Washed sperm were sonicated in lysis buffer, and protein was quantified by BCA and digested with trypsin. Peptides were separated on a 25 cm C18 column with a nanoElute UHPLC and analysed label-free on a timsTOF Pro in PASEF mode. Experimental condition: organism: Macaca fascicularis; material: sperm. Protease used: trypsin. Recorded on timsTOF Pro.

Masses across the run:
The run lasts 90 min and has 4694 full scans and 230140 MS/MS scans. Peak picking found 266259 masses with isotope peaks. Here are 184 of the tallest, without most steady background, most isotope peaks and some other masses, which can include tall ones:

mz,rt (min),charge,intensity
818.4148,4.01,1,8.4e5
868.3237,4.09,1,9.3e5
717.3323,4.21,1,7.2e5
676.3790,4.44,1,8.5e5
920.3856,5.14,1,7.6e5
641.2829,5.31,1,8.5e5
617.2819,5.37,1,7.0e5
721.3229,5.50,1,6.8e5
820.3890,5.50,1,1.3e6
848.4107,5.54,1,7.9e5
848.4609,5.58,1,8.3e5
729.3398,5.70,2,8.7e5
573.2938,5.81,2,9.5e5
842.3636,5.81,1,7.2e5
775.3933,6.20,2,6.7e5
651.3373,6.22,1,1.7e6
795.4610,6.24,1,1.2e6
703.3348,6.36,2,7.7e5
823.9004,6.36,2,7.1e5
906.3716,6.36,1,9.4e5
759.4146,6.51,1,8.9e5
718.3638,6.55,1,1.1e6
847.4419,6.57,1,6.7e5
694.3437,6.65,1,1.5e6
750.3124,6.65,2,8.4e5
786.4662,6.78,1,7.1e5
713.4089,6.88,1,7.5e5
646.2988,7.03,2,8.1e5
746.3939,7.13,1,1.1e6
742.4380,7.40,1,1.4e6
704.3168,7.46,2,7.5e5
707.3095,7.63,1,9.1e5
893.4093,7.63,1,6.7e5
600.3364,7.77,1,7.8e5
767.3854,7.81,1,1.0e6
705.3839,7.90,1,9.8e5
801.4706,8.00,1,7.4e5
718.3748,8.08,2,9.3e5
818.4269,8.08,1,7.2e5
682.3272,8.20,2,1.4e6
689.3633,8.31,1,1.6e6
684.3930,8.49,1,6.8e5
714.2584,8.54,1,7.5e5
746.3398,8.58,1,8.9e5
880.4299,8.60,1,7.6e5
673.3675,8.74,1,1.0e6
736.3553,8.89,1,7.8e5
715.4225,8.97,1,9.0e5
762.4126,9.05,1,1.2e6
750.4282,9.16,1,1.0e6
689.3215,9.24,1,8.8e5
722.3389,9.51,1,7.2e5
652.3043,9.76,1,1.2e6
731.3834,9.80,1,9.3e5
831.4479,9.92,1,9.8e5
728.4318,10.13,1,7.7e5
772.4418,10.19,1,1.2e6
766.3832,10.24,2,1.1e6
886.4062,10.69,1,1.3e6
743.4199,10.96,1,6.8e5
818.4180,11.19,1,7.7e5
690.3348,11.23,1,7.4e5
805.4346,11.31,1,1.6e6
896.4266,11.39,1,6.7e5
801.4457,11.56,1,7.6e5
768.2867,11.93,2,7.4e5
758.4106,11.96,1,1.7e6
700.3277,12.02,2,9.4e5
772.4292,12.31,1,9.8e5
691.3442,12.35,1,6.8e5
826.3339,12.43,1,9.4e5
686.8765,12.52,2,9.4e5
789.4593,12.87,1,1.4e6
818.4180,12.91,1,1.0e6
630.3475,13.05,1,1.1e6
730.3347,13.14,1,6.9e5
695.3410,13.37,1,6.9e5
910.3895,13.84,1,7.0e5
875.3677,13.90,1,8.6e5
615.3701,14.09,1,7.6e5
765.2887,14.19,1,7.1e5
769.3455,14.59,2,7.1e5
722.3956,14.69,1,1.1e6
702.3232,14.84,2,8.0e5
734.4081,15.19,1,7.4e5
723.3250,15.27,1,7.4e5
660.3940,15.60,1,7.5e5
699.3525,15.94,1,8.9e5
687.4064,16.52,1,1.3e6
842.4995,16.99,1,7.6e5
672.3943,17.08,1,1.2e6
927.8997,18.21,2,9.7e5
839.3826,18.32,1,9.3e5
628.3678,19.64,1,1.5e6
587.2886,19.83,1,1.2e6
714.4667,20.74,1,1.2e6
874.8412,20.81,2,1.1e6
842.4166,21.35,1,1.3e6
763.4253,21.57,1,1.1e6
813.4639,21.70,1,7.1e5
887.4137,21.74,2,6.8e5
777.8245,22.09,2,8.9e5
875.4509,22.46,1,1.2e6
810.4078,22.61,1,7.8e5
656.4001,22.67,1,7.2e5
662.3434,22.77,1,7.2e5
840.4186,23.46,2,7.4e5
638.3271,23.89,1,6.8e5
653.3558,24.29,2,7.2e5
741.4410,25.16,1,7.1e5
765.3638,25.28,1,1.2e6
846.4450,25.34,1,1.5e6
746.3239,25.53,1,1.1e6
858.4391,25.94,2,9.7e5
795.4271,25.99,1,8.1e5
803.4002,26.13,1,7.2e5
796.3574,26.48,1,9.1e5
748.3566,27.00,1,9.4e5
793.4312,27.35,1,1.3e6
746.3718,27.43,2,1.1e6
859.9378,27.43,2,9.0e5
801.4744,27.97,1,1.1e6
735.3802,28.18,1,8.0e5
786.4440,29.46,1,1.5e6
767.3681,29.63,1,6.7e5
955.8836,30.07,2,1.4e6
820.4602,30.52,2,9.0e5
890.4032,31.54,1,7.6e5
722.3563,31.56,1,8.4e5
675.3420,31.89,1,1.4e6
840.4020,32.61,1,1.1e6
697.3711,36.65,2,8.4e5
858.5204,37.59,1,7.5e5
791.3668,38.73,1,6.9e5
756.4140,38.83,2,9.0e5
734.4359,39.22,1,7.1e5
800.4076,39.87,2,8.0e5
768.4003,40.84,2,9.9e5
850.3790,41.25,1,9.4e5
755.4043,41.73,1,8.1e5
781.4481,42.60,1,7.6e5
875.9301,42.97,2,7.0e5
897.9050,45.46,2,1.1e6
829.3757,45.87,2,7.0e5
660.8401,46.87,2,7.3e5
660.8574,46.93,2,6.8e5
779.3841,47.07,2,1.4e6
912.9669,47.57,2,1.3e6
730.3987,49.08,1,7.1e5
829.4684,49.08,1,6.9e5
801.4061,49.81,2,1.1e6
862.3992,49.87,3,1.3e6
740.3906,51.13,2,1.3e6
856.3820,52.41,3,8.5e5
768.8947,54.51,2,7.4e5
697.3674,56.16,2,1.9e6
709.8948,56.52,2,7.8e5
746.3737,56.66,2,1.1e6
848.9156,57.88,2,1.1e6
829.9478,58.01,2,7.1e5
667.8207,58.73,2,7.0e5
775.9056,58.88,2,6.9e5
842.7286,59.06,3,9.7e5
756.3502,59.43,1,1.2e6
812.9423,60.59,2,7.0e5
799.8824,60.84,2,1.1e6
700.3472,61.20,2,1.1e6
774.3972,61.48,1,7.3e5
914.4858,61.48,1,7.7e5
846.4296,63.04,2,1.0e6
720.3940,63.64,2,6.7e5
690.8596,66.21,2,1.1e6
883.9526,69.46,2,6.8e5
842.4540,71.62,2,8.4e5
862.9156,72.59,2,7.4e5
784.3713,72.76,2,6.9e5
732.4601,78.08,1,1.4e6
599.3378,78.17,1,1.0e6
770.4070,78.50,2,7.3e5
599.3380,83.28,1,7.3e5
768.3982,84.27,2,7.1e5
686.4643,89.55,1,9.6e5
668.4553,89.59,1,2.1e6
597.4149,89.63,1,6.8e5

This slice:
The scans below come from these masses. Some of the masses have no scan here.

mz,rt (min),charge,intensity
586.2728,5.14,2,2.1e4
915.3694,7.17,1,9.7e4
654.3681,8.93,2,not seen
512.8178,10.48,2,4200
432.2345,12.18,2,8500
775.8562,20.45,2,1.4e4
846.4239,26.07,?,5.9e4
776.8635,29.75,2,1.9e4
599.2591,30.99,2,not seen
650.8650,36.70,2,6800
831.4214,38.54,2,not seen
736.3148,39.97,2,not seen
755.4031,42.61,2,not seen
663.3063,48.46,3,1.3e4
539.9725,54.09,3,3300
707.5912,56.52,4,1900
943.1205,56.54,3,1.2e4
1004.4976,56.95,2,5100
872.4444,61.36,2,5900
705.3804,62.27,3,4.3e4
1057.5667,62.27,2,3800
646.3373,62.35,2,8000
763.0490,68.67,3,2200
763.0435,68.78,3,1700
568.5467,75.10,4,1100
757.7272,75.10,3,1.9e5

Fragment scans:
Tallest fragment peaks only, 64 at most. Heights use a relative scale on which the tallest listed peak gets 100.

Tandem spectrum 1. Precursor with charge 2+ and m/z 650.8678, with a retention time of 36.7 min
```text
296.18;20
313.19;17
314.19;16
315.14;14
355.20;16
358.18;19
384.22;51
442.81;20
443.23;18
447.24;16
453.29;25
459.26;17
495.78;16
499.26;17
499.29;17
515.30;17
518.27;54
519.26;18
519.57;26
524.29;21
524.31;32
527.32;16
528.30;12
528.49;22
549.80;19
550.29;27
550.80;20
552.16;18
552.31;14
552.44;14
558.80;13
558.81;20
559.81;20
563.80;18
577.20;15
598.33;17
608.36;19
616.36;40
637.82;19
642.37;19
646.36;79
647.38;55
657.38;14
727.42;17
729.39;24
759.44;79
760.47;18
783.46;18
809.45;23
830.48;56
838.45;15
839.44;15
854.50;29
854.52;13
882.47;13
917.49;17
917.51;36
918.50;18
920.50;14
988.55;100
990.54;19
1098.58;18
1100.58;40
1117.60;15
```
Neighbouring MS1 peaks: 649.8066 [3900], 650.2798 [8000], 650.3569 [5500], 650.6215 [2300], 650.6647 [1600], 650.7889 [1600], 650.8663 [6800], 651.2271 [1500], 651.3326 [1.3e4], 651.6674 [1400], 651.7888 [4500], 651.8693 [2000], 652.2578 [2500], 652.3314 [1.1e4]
Putative peptide: ALQASALKAWGGK - confident, 99%
Annotation:
m/z 313.19: b3
m/z 315.14: int. AWG
m/z 384.22: b4
m/z 447.24: y4
m/z 459.26: y9^2
m/z 518.27: y5
m/z 524.29: b6-18
m/z 549.80: y11-18^2
m/z 550.29: y11-17^2
m/z 558.81: y11^2
m/z 642.37: precursor-17^2
m/z 646.36: y6
m/z 759.44: y7
m/z 783.46: b8
m/z 830.48: y8
m/z 854.52: b9
m/z 917.51: y9
m/z 988.55: y10
m/z 1098.58: y11-18

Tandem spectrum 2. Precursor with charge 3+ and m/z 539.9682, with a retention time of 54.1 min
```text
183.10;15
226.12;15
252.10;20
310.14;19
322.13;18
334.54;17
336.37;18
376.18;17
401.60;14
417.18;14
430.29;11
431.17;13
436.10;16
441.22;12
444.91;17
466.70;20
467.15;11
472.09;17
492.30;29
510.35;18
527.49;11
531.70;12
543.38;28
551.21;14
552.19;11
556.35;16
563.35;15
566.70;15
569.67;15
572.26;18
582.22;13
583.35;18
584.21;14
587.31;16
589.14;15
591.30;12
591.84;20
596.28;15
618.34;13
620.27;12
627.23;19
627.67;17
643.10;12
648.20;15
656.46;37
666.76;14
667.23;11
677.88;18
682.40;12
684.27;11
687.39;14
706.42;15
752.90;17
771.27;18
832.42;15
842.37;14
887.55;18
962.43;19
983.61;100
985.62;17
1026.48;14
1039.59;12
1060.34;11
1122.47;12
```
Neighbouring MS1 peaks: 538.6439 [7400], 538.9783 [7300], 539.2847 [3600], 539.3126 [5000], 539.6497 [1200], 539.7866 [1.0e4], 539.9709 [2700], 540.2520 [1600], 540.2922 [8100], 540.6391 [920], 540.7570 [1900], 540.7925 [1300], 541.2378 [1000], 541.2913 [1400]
Putative peptide: IDYDKPETLILGLK - fairly confident, 90%
Annotation:
m/z 430.29: y4
m/z 492.30: y9^2
m/z 543.38: y5
m/z 556.35: y10^2
m/z 656.46: y6
m/z 752.90: y13^2
m/z 962.43: b8
m/z 983.61: y9

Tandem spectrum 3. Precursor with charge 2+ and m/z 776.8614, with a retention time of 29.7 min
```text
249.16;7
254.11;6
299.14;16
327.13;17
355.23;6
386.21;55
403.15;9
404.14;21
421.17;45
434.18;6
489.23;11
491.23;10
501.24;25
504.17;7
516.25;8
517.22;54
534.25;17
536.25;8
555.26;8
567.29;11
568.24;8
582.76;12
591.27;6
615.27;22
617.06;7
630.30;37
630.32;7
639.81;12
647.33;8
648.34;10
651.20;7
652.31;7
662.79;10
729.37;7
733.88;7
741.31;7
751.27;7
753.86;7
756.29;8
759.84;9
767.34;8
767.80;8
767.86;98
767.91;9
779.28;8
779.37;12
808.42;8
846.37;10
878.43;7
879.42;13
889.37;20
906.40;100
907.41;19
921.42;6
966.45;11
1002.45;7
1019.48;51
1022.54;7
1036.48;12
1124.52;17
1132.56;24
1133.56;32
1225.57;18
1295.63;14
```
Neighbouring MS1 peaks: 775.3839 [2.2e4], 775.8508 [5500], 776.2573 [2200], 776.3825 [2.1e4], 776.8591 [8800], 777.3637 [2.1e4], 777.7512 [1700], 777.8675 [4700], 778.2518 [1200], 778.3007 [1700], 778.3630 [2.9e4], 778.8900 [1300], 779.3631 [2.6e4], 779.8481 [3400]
Putative peptide: QEYLLQYNDPNR - confident, 99%
Annotation:
m/z 386.21: y3
m/z 421.17: b3
m/z 501.24: y4
m/z 517.22: b4-17
m/z 534.25: b4
m/z 639.81: y10-17^2
m/z 767.86: precursor-18^2
m/z 889.37: y7-17
m/z 906.40: y7
m/z 1002.45: y8-17
m/z 1019.48: y8
m/z 1132.56: y9
m/z 1133.56: y9 isotope
m/z 1295.63: y10

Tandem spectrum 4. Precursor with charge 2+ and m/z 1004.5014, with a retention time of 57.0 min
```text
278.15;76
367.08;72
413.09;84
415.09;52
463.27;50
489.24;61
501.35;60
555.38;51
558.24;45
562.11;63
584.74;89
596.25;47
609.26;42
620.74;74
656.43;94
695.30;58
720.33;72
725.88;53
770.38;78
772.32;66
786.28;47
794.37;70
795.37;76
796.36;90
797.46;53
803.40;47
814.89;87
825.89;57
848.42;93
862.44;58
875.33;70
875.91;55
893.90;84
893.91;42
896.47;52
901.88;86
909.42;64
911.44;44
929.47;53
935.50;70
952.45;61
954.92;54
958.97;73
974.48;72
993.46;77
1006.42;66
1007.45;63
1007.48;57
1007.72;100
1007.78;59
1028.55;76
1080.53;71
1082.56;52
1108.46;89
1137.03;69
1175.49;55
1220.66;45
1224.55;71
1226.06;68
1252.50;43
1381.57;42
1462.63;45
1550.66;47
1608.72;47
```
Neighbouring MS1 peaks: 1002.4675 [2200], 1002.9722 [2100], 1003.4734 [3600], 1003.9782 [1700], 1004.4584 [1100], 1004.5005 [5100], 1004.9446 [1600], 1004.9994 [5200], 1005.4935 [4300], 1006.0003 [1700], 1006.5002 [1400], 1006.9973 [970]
Putative peptide: TDGGLNHVWDQETPVVLK - leaning, 75%; another sequence or form - doubtful, 25%
Annotation:
m/z 555.38: y5
m/z 558.24: b6
m/z 656.43: y6
m/z 695.30: b7
m/z 725.88: y12^2
m/z 794.37: b8
m/z 896.47: y16^2
m/z 1028.55: y9
m/z 1550.66: b14

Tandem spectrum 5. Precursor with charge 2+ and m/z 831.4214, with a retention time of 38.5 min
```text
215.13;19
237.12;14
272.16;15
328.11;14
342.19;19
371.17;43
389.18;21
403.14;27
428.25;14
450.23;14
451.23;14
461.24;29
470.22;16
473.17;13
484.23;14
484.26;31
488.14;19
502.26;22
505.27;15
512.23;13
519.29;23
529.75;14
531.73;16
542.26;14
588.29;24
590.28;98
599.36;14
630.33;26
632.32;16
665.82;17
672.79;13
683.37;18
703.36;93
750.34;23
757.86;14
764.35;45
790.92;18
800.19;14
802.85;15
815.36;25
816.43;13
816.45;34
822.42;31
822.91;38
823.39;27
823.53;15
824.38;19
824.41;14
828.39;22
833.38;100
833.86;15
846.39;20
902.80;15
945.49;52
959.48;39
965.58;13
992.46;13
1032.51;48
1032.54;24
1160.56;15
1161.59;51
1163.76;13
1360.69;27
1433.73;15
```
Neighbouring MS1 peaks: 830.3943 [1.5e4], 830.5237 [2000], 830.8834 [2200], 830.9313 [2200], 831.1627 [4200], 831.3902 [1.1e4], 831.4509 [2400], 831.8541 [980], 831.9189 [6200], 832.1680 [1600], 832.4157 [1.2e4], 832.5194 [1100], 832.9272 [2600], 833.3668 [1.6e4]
Putative peptide: MVASLQSEIIESQAR - confident, 99%
Annotation:
m/z 272.16: int. ASL
m/z 371.17: b4-18
m/z 389.18: b4
m/z 461.24: y4
m/z 484.26: b5-18
m/z 502.26: b5
m/z 590.28: y5
m/z 630.33: b6
m/z 703.36: y6
m/z 816.45: y7
m/z 822.42: precursor-18^2
m/z 822.91: precursor-17^2
m/z 828.39: b8-18
m/z 846.39: b8
m/z 945.49: y8
m/z 959.48: b9
m/z 1032.54: y9
m/z 1160.56: y10
m/z 1360.69: y12

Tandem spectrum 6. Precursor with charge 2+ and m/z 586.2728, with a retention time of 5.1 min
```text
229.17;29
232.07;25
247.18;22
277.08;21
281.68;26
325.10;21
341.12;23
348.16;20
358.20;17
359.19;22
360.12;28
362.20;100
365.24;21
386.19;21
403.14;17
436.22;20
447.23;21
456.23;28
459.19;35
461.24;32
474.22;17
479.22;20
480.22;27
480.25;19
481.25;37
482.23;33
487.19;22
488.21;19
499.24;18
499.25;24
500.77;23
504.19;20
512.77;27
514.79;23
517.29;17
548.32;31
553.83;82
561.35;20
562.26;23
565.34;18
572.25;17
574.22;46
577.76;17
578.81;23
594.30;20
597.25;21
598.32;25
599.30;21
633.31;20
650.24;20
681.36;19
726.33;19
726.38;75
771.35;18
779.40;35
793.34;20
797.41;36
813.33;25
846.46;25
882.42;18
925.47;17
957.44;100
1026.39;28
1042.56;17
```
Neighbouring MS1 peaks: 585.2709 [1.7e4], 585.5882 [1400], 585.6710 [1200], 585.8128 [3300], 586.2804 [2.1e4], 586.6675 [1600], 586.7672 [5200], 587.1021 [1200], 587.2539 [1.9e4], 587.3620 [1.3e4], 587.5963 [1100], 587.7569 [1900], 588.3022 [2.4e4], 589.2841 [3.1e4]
Putative peptide: DVC[Carbamidomethyl]AQVHSQK - confident, 99%
Annotation:
m/z 362.20: y3
m/z 436.22: int. AQVH
m/z 479.22: y8^2
m/z 481.25: y4-18
m/z 482.23: y4-17
m/z 499.25: y4
m/z 574.22: b5
m/z 577.76: precursor-17^2
m/z 598.32: y5
m/z 726.38: y6
m/z 779.40: y7-18
m/z 797.41: y7
m/z 957.44: y8

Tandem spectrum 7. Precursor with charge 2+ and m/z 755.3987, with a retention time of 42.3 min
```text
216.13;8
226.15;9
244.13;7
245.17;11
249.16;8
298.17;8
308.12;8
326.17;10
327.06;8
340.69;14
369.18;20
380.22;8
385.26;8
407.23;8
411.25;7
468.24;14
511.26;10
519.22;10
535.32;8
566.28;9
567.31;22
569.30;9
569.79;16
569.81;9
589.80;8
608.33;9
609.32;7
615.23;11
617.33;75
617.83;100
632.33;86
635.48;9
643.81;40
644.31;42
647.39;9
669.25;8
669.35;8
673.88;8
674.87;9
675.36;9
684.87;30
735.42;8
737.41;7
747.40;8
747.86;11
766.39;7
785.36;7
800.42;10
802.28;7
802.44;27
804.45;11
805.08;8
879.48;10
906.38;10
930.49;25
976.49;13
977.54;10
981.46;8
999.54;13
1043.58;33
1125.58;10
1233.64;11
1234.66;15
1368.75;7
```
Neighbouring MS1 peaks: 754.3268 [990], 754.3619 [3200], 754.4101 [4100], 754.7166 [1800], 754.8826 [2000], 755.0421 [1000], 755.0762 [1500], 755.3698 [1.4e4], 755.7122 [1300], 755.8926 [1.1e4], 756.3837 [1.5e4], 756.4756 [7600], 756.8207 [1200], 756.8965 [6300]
Putative peptide: YIPHYTSLKPYK - leaning, 65%; another sequence or form - doubtful, 35%
Annotation:
m/z 249.16: a2
m/z 407.23: y3
m/z 511.26: b4
m/z 535.32: y4
m/z 608.33: y10-18^2
m/z 617.33: y10^2
m/z 617.83: y10^2 isotope
m/z 673.88: y11^2
m/z 735.42: y6
m/z 999.54: y8
m/z 1233.64: y10

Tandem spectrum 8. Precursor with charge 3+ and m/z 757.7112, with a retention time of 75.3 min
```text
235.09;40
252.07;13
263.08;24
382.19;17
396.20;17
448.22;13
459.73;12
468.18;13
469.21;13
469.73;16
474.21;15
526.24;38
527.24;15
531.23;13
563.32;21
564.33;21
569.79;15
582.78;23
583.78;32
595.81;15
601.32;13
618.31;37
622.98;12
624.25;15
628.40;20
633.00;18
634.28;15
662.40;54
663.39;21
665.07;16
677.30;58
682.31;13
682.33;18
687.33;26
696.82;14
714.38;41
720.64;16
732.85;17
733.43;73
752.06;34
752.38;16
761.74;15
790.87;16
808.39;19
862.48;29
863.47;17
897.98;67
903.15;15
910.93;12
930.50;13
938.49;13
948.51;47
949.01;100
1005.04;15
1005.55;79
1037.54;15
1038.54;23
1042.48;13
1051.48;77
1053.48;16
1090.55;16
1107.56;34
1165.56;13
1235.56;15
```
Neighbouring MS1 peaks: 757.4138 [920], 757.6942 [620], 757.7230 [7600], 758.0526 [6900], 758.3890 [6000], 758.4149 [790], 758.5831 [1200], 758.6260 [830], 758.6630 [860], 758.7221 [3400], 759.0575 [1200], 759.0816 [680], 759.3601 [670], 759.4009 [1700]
Putative peptide: MHIPESLQDLASSEAVQFLR - fairly confident, 90%
Annotation:
m/z 382.19: b3
m/z 459.73: b8-18^2
m/z 526.24: b9^2
m/z 563.32: y4
m/z 582.78: b10^2
m/z 618.31: b11^2
m/z 662.40: y5
m/z 677.30: b6-18
m/z 696.82: b13-17^2
m/z 733.43: y6
m/z 808.39: b7
m/z 862.48: y7
m/z 1051.48: b9
m/z 1090.55: y10-17
m/z 1107.56: y10

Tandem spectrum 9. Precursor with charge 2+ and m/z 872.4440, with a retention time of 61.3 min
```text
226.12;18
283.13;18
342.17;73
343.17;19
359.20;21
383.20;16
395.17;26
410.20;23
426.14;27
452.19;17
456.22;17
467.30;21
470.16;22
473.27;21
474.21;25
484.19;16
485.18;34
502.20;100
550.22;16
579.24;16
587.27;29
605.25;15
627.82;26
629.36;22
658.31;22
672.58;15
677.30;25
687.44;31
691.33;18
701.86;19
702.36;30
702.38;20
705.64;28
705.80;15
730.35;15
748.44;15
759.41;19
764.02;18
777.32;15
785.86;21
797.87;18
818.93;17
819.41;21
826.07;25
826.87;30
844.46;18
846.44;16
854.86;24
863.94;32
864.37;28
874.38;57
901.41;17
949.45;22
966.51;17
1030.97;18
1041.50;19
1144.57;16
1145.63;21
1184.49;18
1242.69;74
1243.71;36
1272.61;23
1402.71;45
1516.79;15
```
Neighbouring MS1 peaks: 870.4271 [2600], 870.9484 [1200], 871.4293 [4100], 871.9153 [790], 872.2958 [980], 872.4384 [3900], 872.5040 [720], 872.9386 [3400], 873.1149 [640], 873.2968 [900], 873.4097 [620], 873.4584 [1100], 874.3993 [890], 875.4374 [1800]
Putative peptide: NNLC[Carbamidomethyl]PSGSNIISNLLK - fairly confident, 90%
Annotation:
m/z 342.17: b3
m/z 484.19: b4-18
m/z 485.18: b4-17
m/z 502.20: b4
m/z 687.44: y6
m/z 701.86: y13^2
m/z 702.36: y13^2 isotope
m/z 863.94: precursor-17^2
m/z 1145.63: y11
m/z 1242.69: y12
m/z 1402.71: y13

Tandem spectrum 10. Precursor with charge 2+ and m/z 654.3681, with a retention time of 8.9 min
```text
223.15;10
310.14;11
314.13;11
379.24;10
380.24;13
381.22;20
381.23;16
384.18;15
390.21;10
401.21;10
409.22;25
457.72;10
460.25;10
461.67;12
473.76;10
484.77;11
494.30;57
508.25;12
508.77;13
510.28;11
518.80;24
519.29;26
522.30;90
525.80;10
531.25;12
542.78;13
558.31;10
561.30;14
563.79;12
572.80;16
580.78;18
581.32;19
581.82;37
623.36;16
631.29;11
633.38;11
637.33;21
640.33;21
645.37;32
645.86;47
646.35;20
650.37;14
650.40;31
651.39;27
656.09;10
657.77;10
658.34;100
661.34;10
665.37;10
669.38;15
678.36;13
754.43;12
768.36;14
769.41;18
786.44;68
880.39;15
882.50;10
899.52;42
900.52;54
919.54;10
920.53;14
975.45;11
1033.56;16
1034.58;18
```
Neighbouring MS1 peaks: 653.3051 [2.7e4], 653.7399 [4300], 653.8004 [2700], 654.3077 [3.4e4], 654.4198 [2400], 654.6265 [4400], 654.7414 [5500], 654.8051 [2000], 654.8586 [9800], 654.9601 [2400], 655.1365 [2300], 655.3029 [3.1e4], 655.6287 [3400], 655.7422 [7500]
Putative peptide: GTLHLKPTANQK - confident, 99%
Annotation:
m/z 379.24: int. HLK
m/z 384.18: int. PTAN
m/z 409.22: b4
m/z 460.25: y4
m/z 508.77: b10-17^2
m/z 510.28: y9-17^2
m/z 518.80: y9^2
m/z 519.29: y9^2 isotope
m/z 522.30: b5
m/z 561.30: y5
m/z 572.80: b11-17^2
m/z 581.32: b11^2
m/z 633.38: b6-17
m/z 640.33: y6-18
m/z 645.37: precursor-18^2
m/z 645.86: precursor-17^2
m/z 650.40: b6
m/z 658.34: y6
m/z 769.41: y7-17
m/z 786.44: y7
m/z 882.50: y8-17
m/z 899.52: y8
m/z 919.54: b9
m/z 1033.56: b10

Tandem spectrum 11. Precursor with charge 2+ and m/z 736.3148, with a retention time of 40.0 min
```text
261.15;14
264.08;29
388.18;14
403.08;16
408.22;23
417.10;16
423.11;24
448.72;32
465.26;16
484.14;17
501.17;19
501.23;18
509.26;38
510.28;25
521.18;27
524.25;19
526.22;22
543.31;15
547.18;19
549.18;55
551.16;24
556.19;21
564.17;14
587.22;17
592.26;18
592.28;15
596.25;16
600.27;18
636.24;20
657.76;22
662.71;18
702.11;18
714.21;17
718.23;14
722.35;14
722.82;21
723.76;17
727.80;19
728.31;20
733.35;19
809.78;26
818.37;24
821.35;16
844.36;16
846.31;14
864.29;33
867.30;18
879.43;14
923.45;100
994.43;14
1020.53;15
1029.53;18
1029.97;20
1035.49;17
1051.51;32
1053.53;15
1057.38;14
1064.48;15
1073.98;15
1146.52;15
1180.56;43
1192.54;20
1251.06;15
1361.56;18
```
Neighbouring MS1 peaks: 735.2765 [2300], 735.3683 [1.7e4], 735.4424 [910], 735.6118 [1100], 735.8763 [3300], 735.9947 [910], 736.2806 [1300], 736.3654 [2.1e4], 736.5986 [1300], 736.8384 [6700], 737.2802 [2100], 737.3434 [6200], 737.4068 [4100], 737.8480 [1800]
Putative peptide: C[Carbamidomethyl]MEQWEVTFNK - confident, 99%
Annotation:
m/z 261.15: y2
m/z 264.08: a2
m/z 408.22: y3
m/z 509.26: y4
m/z 521.18: a4
m/z 549.18: b4
m/z 718.23: b5-17
m/z 727.80: precursor-17^2
m/z 728.31: precursor-17^2 isotope
m/z 864.29: b6
m/z 923.45: y7
m/z 1051.51: y8
m/z 1180.56: y9

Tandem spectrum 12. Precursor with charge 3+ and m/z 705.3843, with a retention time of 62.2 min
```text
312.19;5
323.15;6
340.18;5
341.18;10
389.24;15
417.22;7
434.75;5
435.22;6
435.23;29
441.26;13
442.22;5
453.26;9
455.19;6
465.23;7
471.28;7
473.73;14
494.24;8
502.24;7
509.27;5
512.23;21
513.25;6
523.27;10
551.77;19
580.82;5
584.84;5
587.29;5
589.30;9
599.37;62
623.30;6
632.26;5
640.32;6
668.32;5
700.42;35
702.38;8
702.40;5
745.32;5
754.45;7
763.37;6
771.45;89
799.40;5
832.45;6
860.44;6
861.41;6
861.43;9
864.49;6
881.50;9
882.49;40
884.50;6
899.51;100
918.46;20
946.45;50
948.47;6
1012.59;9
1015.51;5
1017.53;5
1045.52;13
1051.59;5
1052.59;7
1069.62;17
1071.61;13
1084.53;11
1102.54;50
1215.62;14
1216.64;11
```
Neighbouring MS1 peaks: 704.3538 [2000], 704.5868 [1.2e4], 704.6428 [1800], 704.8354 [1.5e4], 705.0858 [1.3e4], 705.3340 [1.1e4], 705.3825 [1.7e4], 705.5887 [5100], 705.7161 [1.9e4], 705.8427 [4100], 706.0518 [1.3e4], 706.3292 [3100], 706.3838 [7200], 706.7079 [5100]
Putative peptide: SPHLPGLEDVGIQATPLELK - confident, 99%
Annotation:
m/z 312.19: int. TPL
m/z 389.24: y3
m/z 417.22: b4-18
m/z 435.23: b4
m/z 441.26: y8-18^2
m/z 453.26: int. PLEL
m/z 473.73: b9^2
m/z 512.23: int. PGLED
m/z 523.27: b10^2
m/z 551.77: b11^2
m/z 584.84: y11^2
m/z 589.30: b6
m/z 599.37: y5
m/z 700.42: y6
m/z 702.38: b7
m/z 771.45: y7
m/z 881.50: y8-18
m/z 882.49: y8-17
m/z 899.51: y8
m/z 918.46: a9
m/z 946.45: b9
m/z 1012.59: y9
m/z 1017.53: a10
m/z 1045.52: b10
m/z 1052.59: y10-17
m/z 1069.62: y10
m/z 1084.53: b11-18
m/z 1102.54: b11
m/z 1215.62: b12

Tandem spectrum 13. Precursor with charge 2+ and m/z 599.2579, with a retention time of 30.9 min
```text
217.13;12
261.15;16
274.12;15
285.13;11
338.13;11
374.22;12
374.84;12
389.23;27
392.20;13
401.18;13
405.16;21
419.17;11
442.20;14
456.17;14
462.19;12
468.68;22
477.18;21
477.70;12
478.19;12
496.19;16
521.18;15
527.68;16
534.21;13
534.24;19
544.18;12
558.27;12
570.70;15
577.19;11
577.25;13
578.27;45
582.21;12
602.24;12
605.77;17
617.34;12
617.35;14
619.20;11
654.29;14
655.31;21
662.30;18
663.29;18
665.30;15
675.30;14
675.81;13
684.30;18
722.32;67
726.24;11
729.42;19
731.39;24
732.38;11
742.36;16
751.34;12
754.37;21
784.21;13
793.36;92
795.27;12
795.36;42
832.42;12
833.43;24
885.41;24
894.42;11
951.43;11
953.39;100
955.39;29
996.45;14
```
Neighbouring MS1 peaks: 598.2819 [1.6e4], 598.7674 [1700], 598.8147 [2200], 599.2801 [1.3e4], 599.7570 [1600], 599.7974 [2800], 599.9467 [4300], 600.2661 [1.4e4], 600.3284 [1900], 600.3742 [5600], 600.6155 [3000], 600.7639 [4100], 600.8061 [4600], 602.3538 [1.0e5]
Putative peptide: MLC[Carbamidomethyl]AGSWMGGK - confident, 99%
Annotation:
m/z 217.13: a2
m/z 261.15: y3
m/z 392.20: y4
m/z 405.16: b3
m/z 468.68: y9-17^2
m/z 578.27: y5
m/z 602.24: b6-18
m/z 665.30: y6
m/z 722.32: y7
m/z 793.36: y8
m/z 953.39: y9

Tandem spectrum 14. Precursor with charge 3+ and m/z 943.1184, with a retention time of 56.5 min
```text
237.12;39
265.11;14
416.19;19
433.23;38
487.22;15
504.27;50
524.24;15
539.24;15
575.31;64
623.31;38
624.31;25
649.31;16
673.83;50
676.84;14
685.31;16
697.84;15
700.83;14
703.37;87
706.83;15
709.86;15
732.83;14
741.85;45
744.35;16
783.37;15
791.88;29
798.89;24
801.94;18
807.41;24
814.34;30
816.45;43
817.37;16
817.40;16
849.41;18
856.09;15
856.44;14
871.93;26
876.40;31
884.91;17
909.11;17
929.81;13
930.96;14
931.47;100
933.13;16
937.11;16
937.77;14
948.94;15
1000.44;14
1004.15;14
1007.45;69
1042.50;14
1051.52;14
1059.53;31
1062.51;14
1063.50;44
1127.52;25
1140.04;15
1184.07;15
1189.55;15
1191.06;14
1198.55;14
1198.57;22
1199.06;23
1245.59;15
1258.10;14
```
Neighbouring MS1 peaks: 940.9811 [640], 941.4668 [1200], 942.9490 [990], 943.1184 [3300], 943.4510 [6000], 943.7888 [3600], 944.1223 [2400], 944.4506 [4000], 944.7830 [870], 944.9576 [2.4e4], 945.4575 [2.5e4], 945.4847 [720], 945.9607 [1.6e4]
Putative peptide: TYPEWHVATEPVATWQDIQAAGTQK - confident, 99%
Annotation:
m/z 237.12: a2
m/z 265.11: b2
m/z 416.19: int. TWQ
m/z 433.23: y4
m/z 504.27: y5
m/z 575.31: y6
m/z 623.31: y11^2
m/z 649.31: int. PEWHV
m/z 673.83: y12^2
m/z 700.83: y13-17^2
m/z 703.37: y7
m/z 791.88: b14^2
m/z 798.89: y15-17^2
m/z 807.41: y15^2
m/z 814.34: b6
m/z 816.45: y8
m/z 871.93: y16^2
m/z 884.91: b15^2
m/z 931.47: y9
m/z 937.11: precursor-18^3
m/z 948.94: b16^2
m/z 1042.50: y10-17
m/z 1059.53: y10
m/z 1189.55: b21-17^2
m/z 1245.59: y11

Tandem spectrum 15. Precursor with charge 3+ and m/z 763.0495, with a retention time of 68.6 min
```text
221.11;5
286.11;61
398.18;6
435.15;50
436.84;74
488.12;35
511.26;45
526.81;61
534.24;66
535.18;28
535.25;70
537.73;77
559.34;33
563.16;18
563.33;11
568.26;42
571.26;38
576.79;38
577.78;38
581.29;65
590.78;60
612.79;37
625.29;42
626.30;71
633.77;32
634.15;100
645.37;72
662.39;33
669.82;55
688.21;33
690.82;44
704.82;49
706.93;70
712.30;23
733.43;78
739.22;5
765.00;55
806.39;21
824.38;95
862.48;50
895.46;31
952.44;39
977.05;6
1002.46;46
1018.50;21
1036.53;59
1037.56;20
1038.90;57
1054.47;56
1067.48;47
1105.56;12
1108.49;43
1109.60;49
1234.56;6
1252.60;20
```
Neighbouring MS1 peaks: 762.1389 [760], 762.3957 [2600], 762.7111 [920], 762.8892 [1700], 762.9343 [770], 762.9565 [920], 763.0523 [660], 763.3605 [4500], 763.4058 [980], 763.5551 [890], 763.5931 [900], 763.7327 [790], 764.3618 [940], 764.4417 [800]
Against scan 8, this peptide measures about 16.01 Da heavier. Shared peaks include scan 8's y4, y5, y6 and y7. Moved by the same mass, divided by the ion's charge: that scan's b9 to 1067.48, b9^2 to 534.24, b10^2 to 590.78, b11^2 to 626.30.
Putative peptide: M[Oxidation]HIPESLQDLASSEAVQFLR - fairly confident, 90%
Annotation:
m/z 398.18: b3
m/z 534.24: b9^2
m/z 563.33: y4
m/z 590.78: b10^2
m/z 626.30: b11^2
m/z 645.37: y5-17
m/z 662.39: y5
m/z 669.82: b12^2
m/z 704.82: b13-17^2
m/z 733.43: y6
m/z 806.39: b7-18
m/z 862.48: y7
m/z 952.44: b8
m/z 1036.53: y9
m/z 1067.48: b9
m/z 1234.56: b11-17

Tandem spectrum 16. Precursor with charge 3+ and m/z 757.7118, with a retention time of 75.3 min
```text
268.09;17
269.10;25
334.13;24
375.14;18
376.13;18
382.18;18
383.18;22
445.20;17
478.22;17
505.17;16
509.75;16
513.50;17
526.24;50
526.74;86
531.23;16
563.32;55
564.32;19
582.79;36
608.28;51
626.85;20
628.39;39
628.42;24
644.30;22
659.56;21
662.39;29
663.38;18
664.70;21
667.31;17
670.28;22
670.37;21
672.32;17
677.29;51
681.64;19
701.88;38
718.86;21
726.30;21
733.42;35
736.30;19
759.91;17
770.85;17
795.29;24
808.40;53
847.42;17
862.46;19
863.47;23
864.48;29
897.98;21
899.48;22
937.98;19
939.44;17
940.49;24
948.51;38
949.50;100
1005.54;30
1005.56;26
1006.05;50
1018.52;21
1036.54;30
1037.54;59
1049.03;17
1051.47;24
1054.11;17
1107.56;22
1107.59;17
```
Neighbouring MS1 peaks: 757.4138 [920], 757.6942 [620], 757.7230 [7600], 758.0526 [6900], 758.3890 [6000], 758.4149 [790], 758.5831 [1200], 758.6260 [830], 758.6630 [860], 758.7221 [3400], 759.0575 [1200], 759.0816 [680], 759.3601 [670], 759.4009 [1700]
The same precursor as scan 8 and at about the same time. Shared peaks include scan 8's b7, b9, b9^2, b10^2, y4, y5, y6 and y7.
Putative peptide: MHIPESLQDLASSEAVQFLR - confident, 99%
Annotation:
m/z 269.10: b2
m/z 382.18: b3
m/z 526.24: b9^2
m/z 563.32: y4
m/z 582.79: b10^2
m/z 608.28: b5
m/z 662.39: y5
m/z 677.29: b6-18
m/z 733.42: y6
m/z 808.40: b7
m/z 862.46: y7
m/z 949.50: y8
m/z 1018.52: y9-18
m/z 1036.54: y9
m/z 1049.03: b19^2
m/z 1051.47: b9
m/z 1107.59: y10

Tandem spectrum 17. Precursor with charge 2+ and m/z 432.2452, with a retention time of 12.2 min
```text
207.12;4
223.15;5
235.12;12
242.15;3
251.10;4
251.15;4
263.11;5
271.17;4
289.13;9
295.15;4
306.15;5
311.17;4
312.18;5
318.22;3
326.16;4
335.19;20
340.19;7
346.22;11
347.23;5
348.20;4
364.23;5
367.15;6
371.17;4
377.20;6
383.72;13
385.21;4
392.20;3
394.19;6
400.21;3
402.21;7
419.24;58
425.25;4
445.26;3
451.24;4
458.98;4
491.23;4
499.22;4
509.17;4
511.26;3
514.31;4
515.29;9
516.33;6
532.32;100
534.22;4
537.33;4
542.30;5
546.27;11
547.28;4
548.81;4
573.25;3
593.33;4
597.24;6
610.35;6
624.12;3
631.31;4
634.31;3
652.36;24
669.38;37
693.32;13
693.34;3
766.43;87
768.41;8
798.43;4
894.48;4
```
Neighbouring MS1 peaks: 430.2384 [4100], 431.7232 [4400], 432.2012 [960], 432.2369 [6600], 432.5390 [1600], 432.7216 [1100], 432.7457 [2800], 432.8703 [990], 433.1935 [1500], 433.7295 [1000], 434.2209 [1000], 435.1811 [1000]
Putative peptide: PPHLIMR - confident, 99%
Annotation:
m/z 207.12: int. PH-28
m/z 223.15: int. HL-28
m/z 235.12: int. PH
m/z 251.15: int. HL
m/z 289.13: y2-17
m/z 306.15: y2
m/z 335.19: y5^2
m/z 348.20: int. PHL
m/z 364.23: int. HLI
m/z 383.72: y6^2
m/z 402.21: y3-17
m/z 419.24: y3
m/z 445.26: b4
m/z 514.31: y4-18
m/z 532.32: y4
m/z 652.36: y5-17
m/z 669.38: y5
m/z 766.43: y6

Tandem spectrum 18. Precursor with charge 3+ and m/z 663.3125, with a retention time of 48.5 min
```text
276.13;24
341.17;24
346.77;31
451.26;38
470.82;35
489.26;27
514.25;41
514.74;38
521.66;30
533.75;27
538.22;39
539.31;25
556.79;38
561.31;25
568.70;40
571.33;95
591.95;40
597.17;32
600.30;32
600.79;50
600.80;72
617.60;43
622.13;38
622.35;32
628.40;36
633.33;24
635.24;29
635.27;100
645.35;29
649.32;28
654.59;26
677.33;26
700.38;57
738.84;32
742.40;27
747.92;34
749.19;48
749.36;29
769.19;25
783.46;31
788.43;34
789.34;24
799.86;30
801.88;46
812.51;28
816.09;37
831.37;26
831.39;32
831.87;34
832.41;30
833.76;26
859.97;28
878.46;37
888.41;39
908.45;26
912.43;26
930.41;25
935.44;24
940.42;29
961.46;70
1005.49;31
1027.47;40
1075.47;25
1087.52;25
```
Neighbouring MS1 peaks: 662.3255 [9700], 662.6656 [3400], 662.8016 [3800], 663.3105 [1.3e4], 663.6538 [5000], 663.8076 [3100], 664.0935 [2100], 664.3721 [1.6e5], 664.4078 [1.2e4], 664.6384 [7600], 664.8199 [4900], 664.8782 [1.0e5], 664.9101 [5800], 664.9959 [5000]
Putative peptide: NVIPHDIGDPDDEPWLR - fairly confident, 90%
Annotation:
m/z 514.25: y8^2
m/z 561.31: b5
m/z 571.33: y4
m/z 700.38: y5
m/z 831.39: y14^2
m/z 912.43: y7-18
m/z 961.46: b9
m/z 1027.47: y8

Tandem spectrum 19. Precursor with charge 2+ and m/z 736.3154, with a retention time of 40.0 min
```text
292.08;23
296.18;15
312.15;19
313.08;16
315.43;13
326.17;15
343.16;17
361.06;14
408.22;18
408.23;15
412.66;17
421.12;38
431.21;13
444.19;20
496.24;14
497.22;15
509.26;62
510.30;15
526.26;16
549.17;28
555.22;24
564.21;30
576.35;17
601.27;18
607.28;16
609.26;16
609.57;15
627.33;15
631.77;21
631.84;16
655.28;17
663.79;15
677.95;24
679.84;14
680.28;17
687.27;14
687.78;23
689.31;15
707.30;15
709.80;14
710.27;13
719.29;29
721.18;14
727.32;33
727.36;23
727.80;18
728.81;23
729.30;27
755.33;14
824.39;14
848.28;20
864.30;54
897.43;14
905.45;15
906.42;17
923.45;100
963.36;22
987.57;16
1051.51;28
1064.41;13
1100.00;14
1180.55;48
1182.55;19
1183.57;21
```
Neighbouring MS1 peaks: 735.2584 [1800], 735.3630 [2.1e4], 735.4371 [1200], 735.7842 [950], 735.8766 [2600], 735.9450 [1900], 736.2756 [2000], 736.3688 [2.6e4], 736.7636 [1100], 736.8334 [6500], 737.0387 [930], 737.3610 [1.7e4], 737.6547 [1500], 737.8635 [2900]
Same precursor as scan 11 and at about the same time. The peaks in common include that scan's b4, b6, y3, y4, y7, y8 and y9.
Putative peptide: C[Carbamidomethyl]MEQWEVTFNK - confident, 99%
Annotation:
m/z 292.08: b2
m/z 408.22: y3
m/z 421.12: b3
m/z 444.19: int. EQW
m/z 509.26: y4
m/z 526.26: y8^2
m/z 549.17: b4
m/z 727.32: precursor-18^2
m/z 727.80: precursor-17^2
m/z 864.30: b6
m/z 905.45: y7-18
m/z 906.42: y7-17
m/z 923.45: y7
m/z 963.36: b7
m/z 1051.51: y8
m/z 1064.41: b8
m/z 1180.55: y9

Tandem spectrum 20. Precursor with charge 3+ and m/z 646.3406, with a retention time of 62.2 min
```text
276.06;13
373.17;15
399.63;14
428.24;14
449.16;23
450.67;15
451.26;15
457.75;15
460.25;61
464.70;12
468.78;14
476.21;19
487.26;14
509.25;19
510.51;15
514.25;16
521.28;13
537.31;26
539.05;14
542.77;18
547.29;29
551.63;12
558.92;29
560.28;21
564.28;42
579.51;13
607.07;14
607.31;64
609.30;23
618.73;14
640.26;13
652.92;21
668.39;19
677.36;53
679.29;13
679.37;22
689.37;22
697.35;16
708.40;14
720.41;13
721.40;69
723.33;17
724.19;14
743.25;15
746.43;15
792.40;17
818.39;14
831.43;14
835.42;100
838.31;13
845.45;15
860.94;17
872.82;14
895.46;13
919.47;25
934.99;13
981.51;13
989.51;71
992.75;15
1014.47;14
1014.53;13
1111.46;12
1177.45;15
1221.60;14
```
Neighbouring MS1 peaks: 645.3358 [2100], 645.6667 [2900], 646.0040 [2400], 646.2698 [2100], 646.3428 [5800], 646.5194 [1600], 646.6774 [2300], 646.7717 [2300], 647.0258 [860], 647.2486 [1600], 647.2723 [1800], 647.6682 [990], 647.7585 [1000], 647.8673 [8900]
Putative peptide: AGAVGAHLPASGLDIFGDLR - fairly confident, 90%
Annotation:
m/z 457.75: b11-18^2
m/z 460.25: y4
m/z 564.28: b7
m/z 607.31: y5
m/z 609.30: b14^2
m/z 677.36: b8
m/z 720.41: y6
m/z 818.39: y7-17
m/z 835.42: y7
m/z 845.45: b10
m/z 860.94: y17-17^2
m/z 989.51: b12

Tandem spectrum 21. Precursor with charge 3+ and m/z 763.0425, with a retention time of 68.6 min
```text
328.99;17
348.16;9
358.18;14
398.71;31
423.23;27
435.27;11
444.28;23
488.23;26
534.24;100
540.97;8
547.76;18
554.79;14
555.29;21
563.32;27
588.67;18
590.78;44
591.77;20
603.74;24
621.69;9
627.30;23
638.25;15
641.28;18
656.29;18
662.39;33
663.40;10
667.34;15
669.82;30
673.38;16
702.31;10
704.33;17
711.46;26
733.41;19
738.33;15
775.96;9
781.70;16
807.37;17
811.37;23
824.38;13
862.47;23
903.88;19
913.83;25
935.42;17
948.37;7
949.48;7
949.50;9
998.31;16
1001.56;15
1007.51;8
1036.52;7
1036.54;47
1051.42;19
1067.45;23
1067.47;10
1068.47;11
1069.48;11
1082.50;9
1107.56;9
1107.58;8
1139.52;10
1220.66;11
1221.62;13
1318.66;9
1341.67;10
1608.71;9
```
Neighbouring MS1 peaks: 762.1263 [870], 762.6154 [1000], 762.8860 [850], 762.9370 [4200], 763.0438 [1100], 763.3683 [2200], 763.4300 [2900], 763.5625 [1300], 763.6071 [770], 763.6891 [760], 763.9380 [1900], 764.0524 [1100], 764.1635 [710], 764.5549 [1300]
The same precursor as scan 15 and at about the same time. The peaks in common include that scan's b9, b9^2, b10^2, b12^2, y4, y5, y7 and y9.
Putative peptide: M[Oxidation]HIPESLQDLASSEAVQFLR - fairly confident, 90%
Annotation:
m/z 423.23: y7-17^2
m/z 435.27: y3
m/z 534.24: b9^2
m/z 563.32: y4
m/z 590.78: b10^2
m/z 662.39: y5
m/z 669.82: b12^2
m/z 704.33: b13-18^2
m/z 824.38: b7
m/z 862.47: y7
m/z 935.42: b8-17
m/z 949.50: y8
m/z 1036.54: y9
m/z 1067.47: b9
m/z 1068.47: b9 isotope
m/z 1069.48: b9 2nd isotope
m/z 1107.58: y10
m/z 1220.66: y11
m/z 1318.66: y12-17
m/z 1608.71: b15-17

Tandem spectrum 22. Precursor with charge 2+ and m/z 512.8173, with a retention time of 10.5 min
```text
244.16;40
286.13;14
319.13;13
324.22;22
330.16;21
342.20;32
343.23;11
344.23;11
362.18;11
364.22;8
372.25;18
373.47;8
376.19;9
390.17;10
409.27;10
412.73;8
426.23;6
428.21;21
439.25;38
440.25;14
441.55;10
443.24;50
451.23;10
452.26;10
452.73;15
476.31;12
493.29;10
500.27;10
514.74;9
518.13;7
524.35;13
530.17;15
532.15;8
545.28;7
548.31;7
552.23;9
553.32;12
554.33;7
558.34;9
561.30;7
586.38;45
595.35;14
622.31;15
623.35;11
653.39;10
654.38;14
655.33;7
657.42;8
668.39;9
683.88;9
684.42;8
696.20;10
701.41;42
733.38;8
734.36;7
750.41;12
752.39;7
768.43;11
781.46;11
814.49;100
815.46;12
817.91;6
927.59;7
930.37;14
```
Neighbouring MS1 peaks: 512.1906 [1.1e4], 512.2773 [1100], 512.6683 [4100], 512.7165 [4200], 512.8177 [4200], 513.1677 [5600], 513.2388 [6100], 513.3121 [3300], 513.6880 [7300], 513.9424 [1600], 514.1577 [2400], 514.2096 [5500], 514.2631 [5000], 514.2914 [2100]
Putative peptide: PILDITKPK - fairly confident, 95%
Annotation:
m/z 244.16: y2
m/z 324.22: b3
m/z 330.16: int. DIT
m/z 342.20: y6-18^2
m/z 372.25: y3
m/z 439.25: b4
m/z 443.24: int. LDIT
m/z 586.38: y5
m/z 701.41: y6
m/z 781.46: b7
m/z 814.49: y7
m/z 927.59: y8

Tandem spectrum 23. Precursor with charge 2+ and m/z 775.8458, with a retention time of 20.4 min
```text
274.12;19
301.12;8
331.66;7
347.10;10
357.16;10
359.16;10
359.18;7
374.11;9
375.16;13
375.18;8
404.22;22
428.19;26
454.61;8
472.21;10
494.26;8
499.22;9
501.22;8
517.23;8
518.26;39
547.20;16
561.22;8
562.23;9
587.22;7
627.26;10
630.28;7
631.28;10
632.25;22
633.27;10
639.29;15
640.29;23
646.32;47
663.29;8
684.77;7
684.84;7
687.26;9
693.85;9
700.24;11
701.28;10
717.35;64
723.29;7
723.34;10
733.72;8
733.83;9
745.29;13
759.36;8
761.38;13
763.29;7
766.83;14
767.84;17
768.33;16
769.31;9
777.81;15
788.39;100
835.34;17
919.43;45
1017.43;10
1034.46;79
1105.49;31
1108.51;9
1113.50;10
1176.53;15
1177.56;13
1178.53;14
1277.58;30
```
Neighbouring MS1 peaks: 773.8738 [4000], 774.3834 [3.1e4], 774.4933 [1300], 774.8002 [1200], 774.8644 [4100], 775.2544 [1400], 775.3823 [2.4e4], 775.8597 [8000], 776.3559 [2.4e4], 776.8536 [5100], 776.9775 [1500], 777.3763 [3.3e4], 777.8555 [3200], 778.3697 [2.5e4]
Putative peptide: SWTAADMAAQNTQR - confident, 99%
Annotation:
m/z 274.12: b2
m/z 375.16: b3
m/z 404.22: y3
m/z 428.19: b4-18
m/z 472.21: int. QNTQ
m/z 499.22: b5-18
m/z 517.23: b5
m/z 518.26: y4
m/z 639.29: y12^2
m/z 646.32: y5
m/z 717.35: y6
m/z 745.29: b7-18
m/z 763.29: b7
m/z 766.83: precursor-18^2
m/z 788.39: y7
m/z 919.43: y8
m/z 1017.43: y9-17
m/z 1034.46: y9
m/z 1105.49: y10
m/z 1176.53: y11
m/z 1277.58: y12

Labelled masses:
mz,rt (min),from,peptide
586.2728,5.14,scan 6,DVC[Carbamidomethyl]AQVHSQK
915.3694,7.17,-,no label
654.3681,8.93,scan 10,GTLHLKPTANQK
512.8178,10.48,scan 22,PILDITKPK
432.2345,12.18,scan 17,PPHLIMR
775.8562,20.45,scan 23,SWTAADMAAQNTQR
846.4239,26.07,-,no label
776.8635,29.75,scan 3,QEYLLQYNDPNR
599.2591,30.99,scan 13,MLC[Carbamidomethyl]AGSWMGGK
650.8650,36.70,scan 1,ALQASALKAWGGK
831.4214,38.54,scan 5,MVASLQSEIIESQAR
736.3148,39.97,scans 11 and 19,C[Carbamidomethyl]MEQWEVTFNK
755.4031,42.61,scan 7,YIPHYTSLKPYK (uncertain)
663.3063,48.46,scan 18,NVIPHDIGDPDDEPWLR
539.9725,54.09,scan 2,IDYDKPETLILGLK
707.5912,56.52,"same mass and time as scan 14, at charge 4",TYPEWHVATEPVATWQDIQAAGTQK
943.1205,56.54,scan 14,TYPEWHVATEPVATWQDIQAAGTQK
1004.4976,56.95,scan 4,TDGGLNHVWDQETPVVLK (uncertain)
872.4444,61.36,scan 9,NNLC[Carbamidomethyl]PSGSNIISNLLK
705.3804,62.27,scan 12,SPHLPGLEDVGIQATPLELK
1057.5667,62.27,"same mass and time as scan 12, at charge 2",SPHLPGLEDVGIQATPLELK
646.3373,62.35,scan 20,AGAVGAHLPASGLDIFGDLR
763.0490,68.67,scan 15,M[Oxidation]HIPESLQDLASSEAVQFLR
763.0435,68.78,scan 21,M[Oxidation]HIPESLQDLASSEAVQFLR
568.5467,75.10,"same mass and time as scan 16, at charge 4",MHIPESLQDLASSEAVQFLR
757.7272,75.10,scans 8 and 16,MHIPESLQDLASSEAVQFLR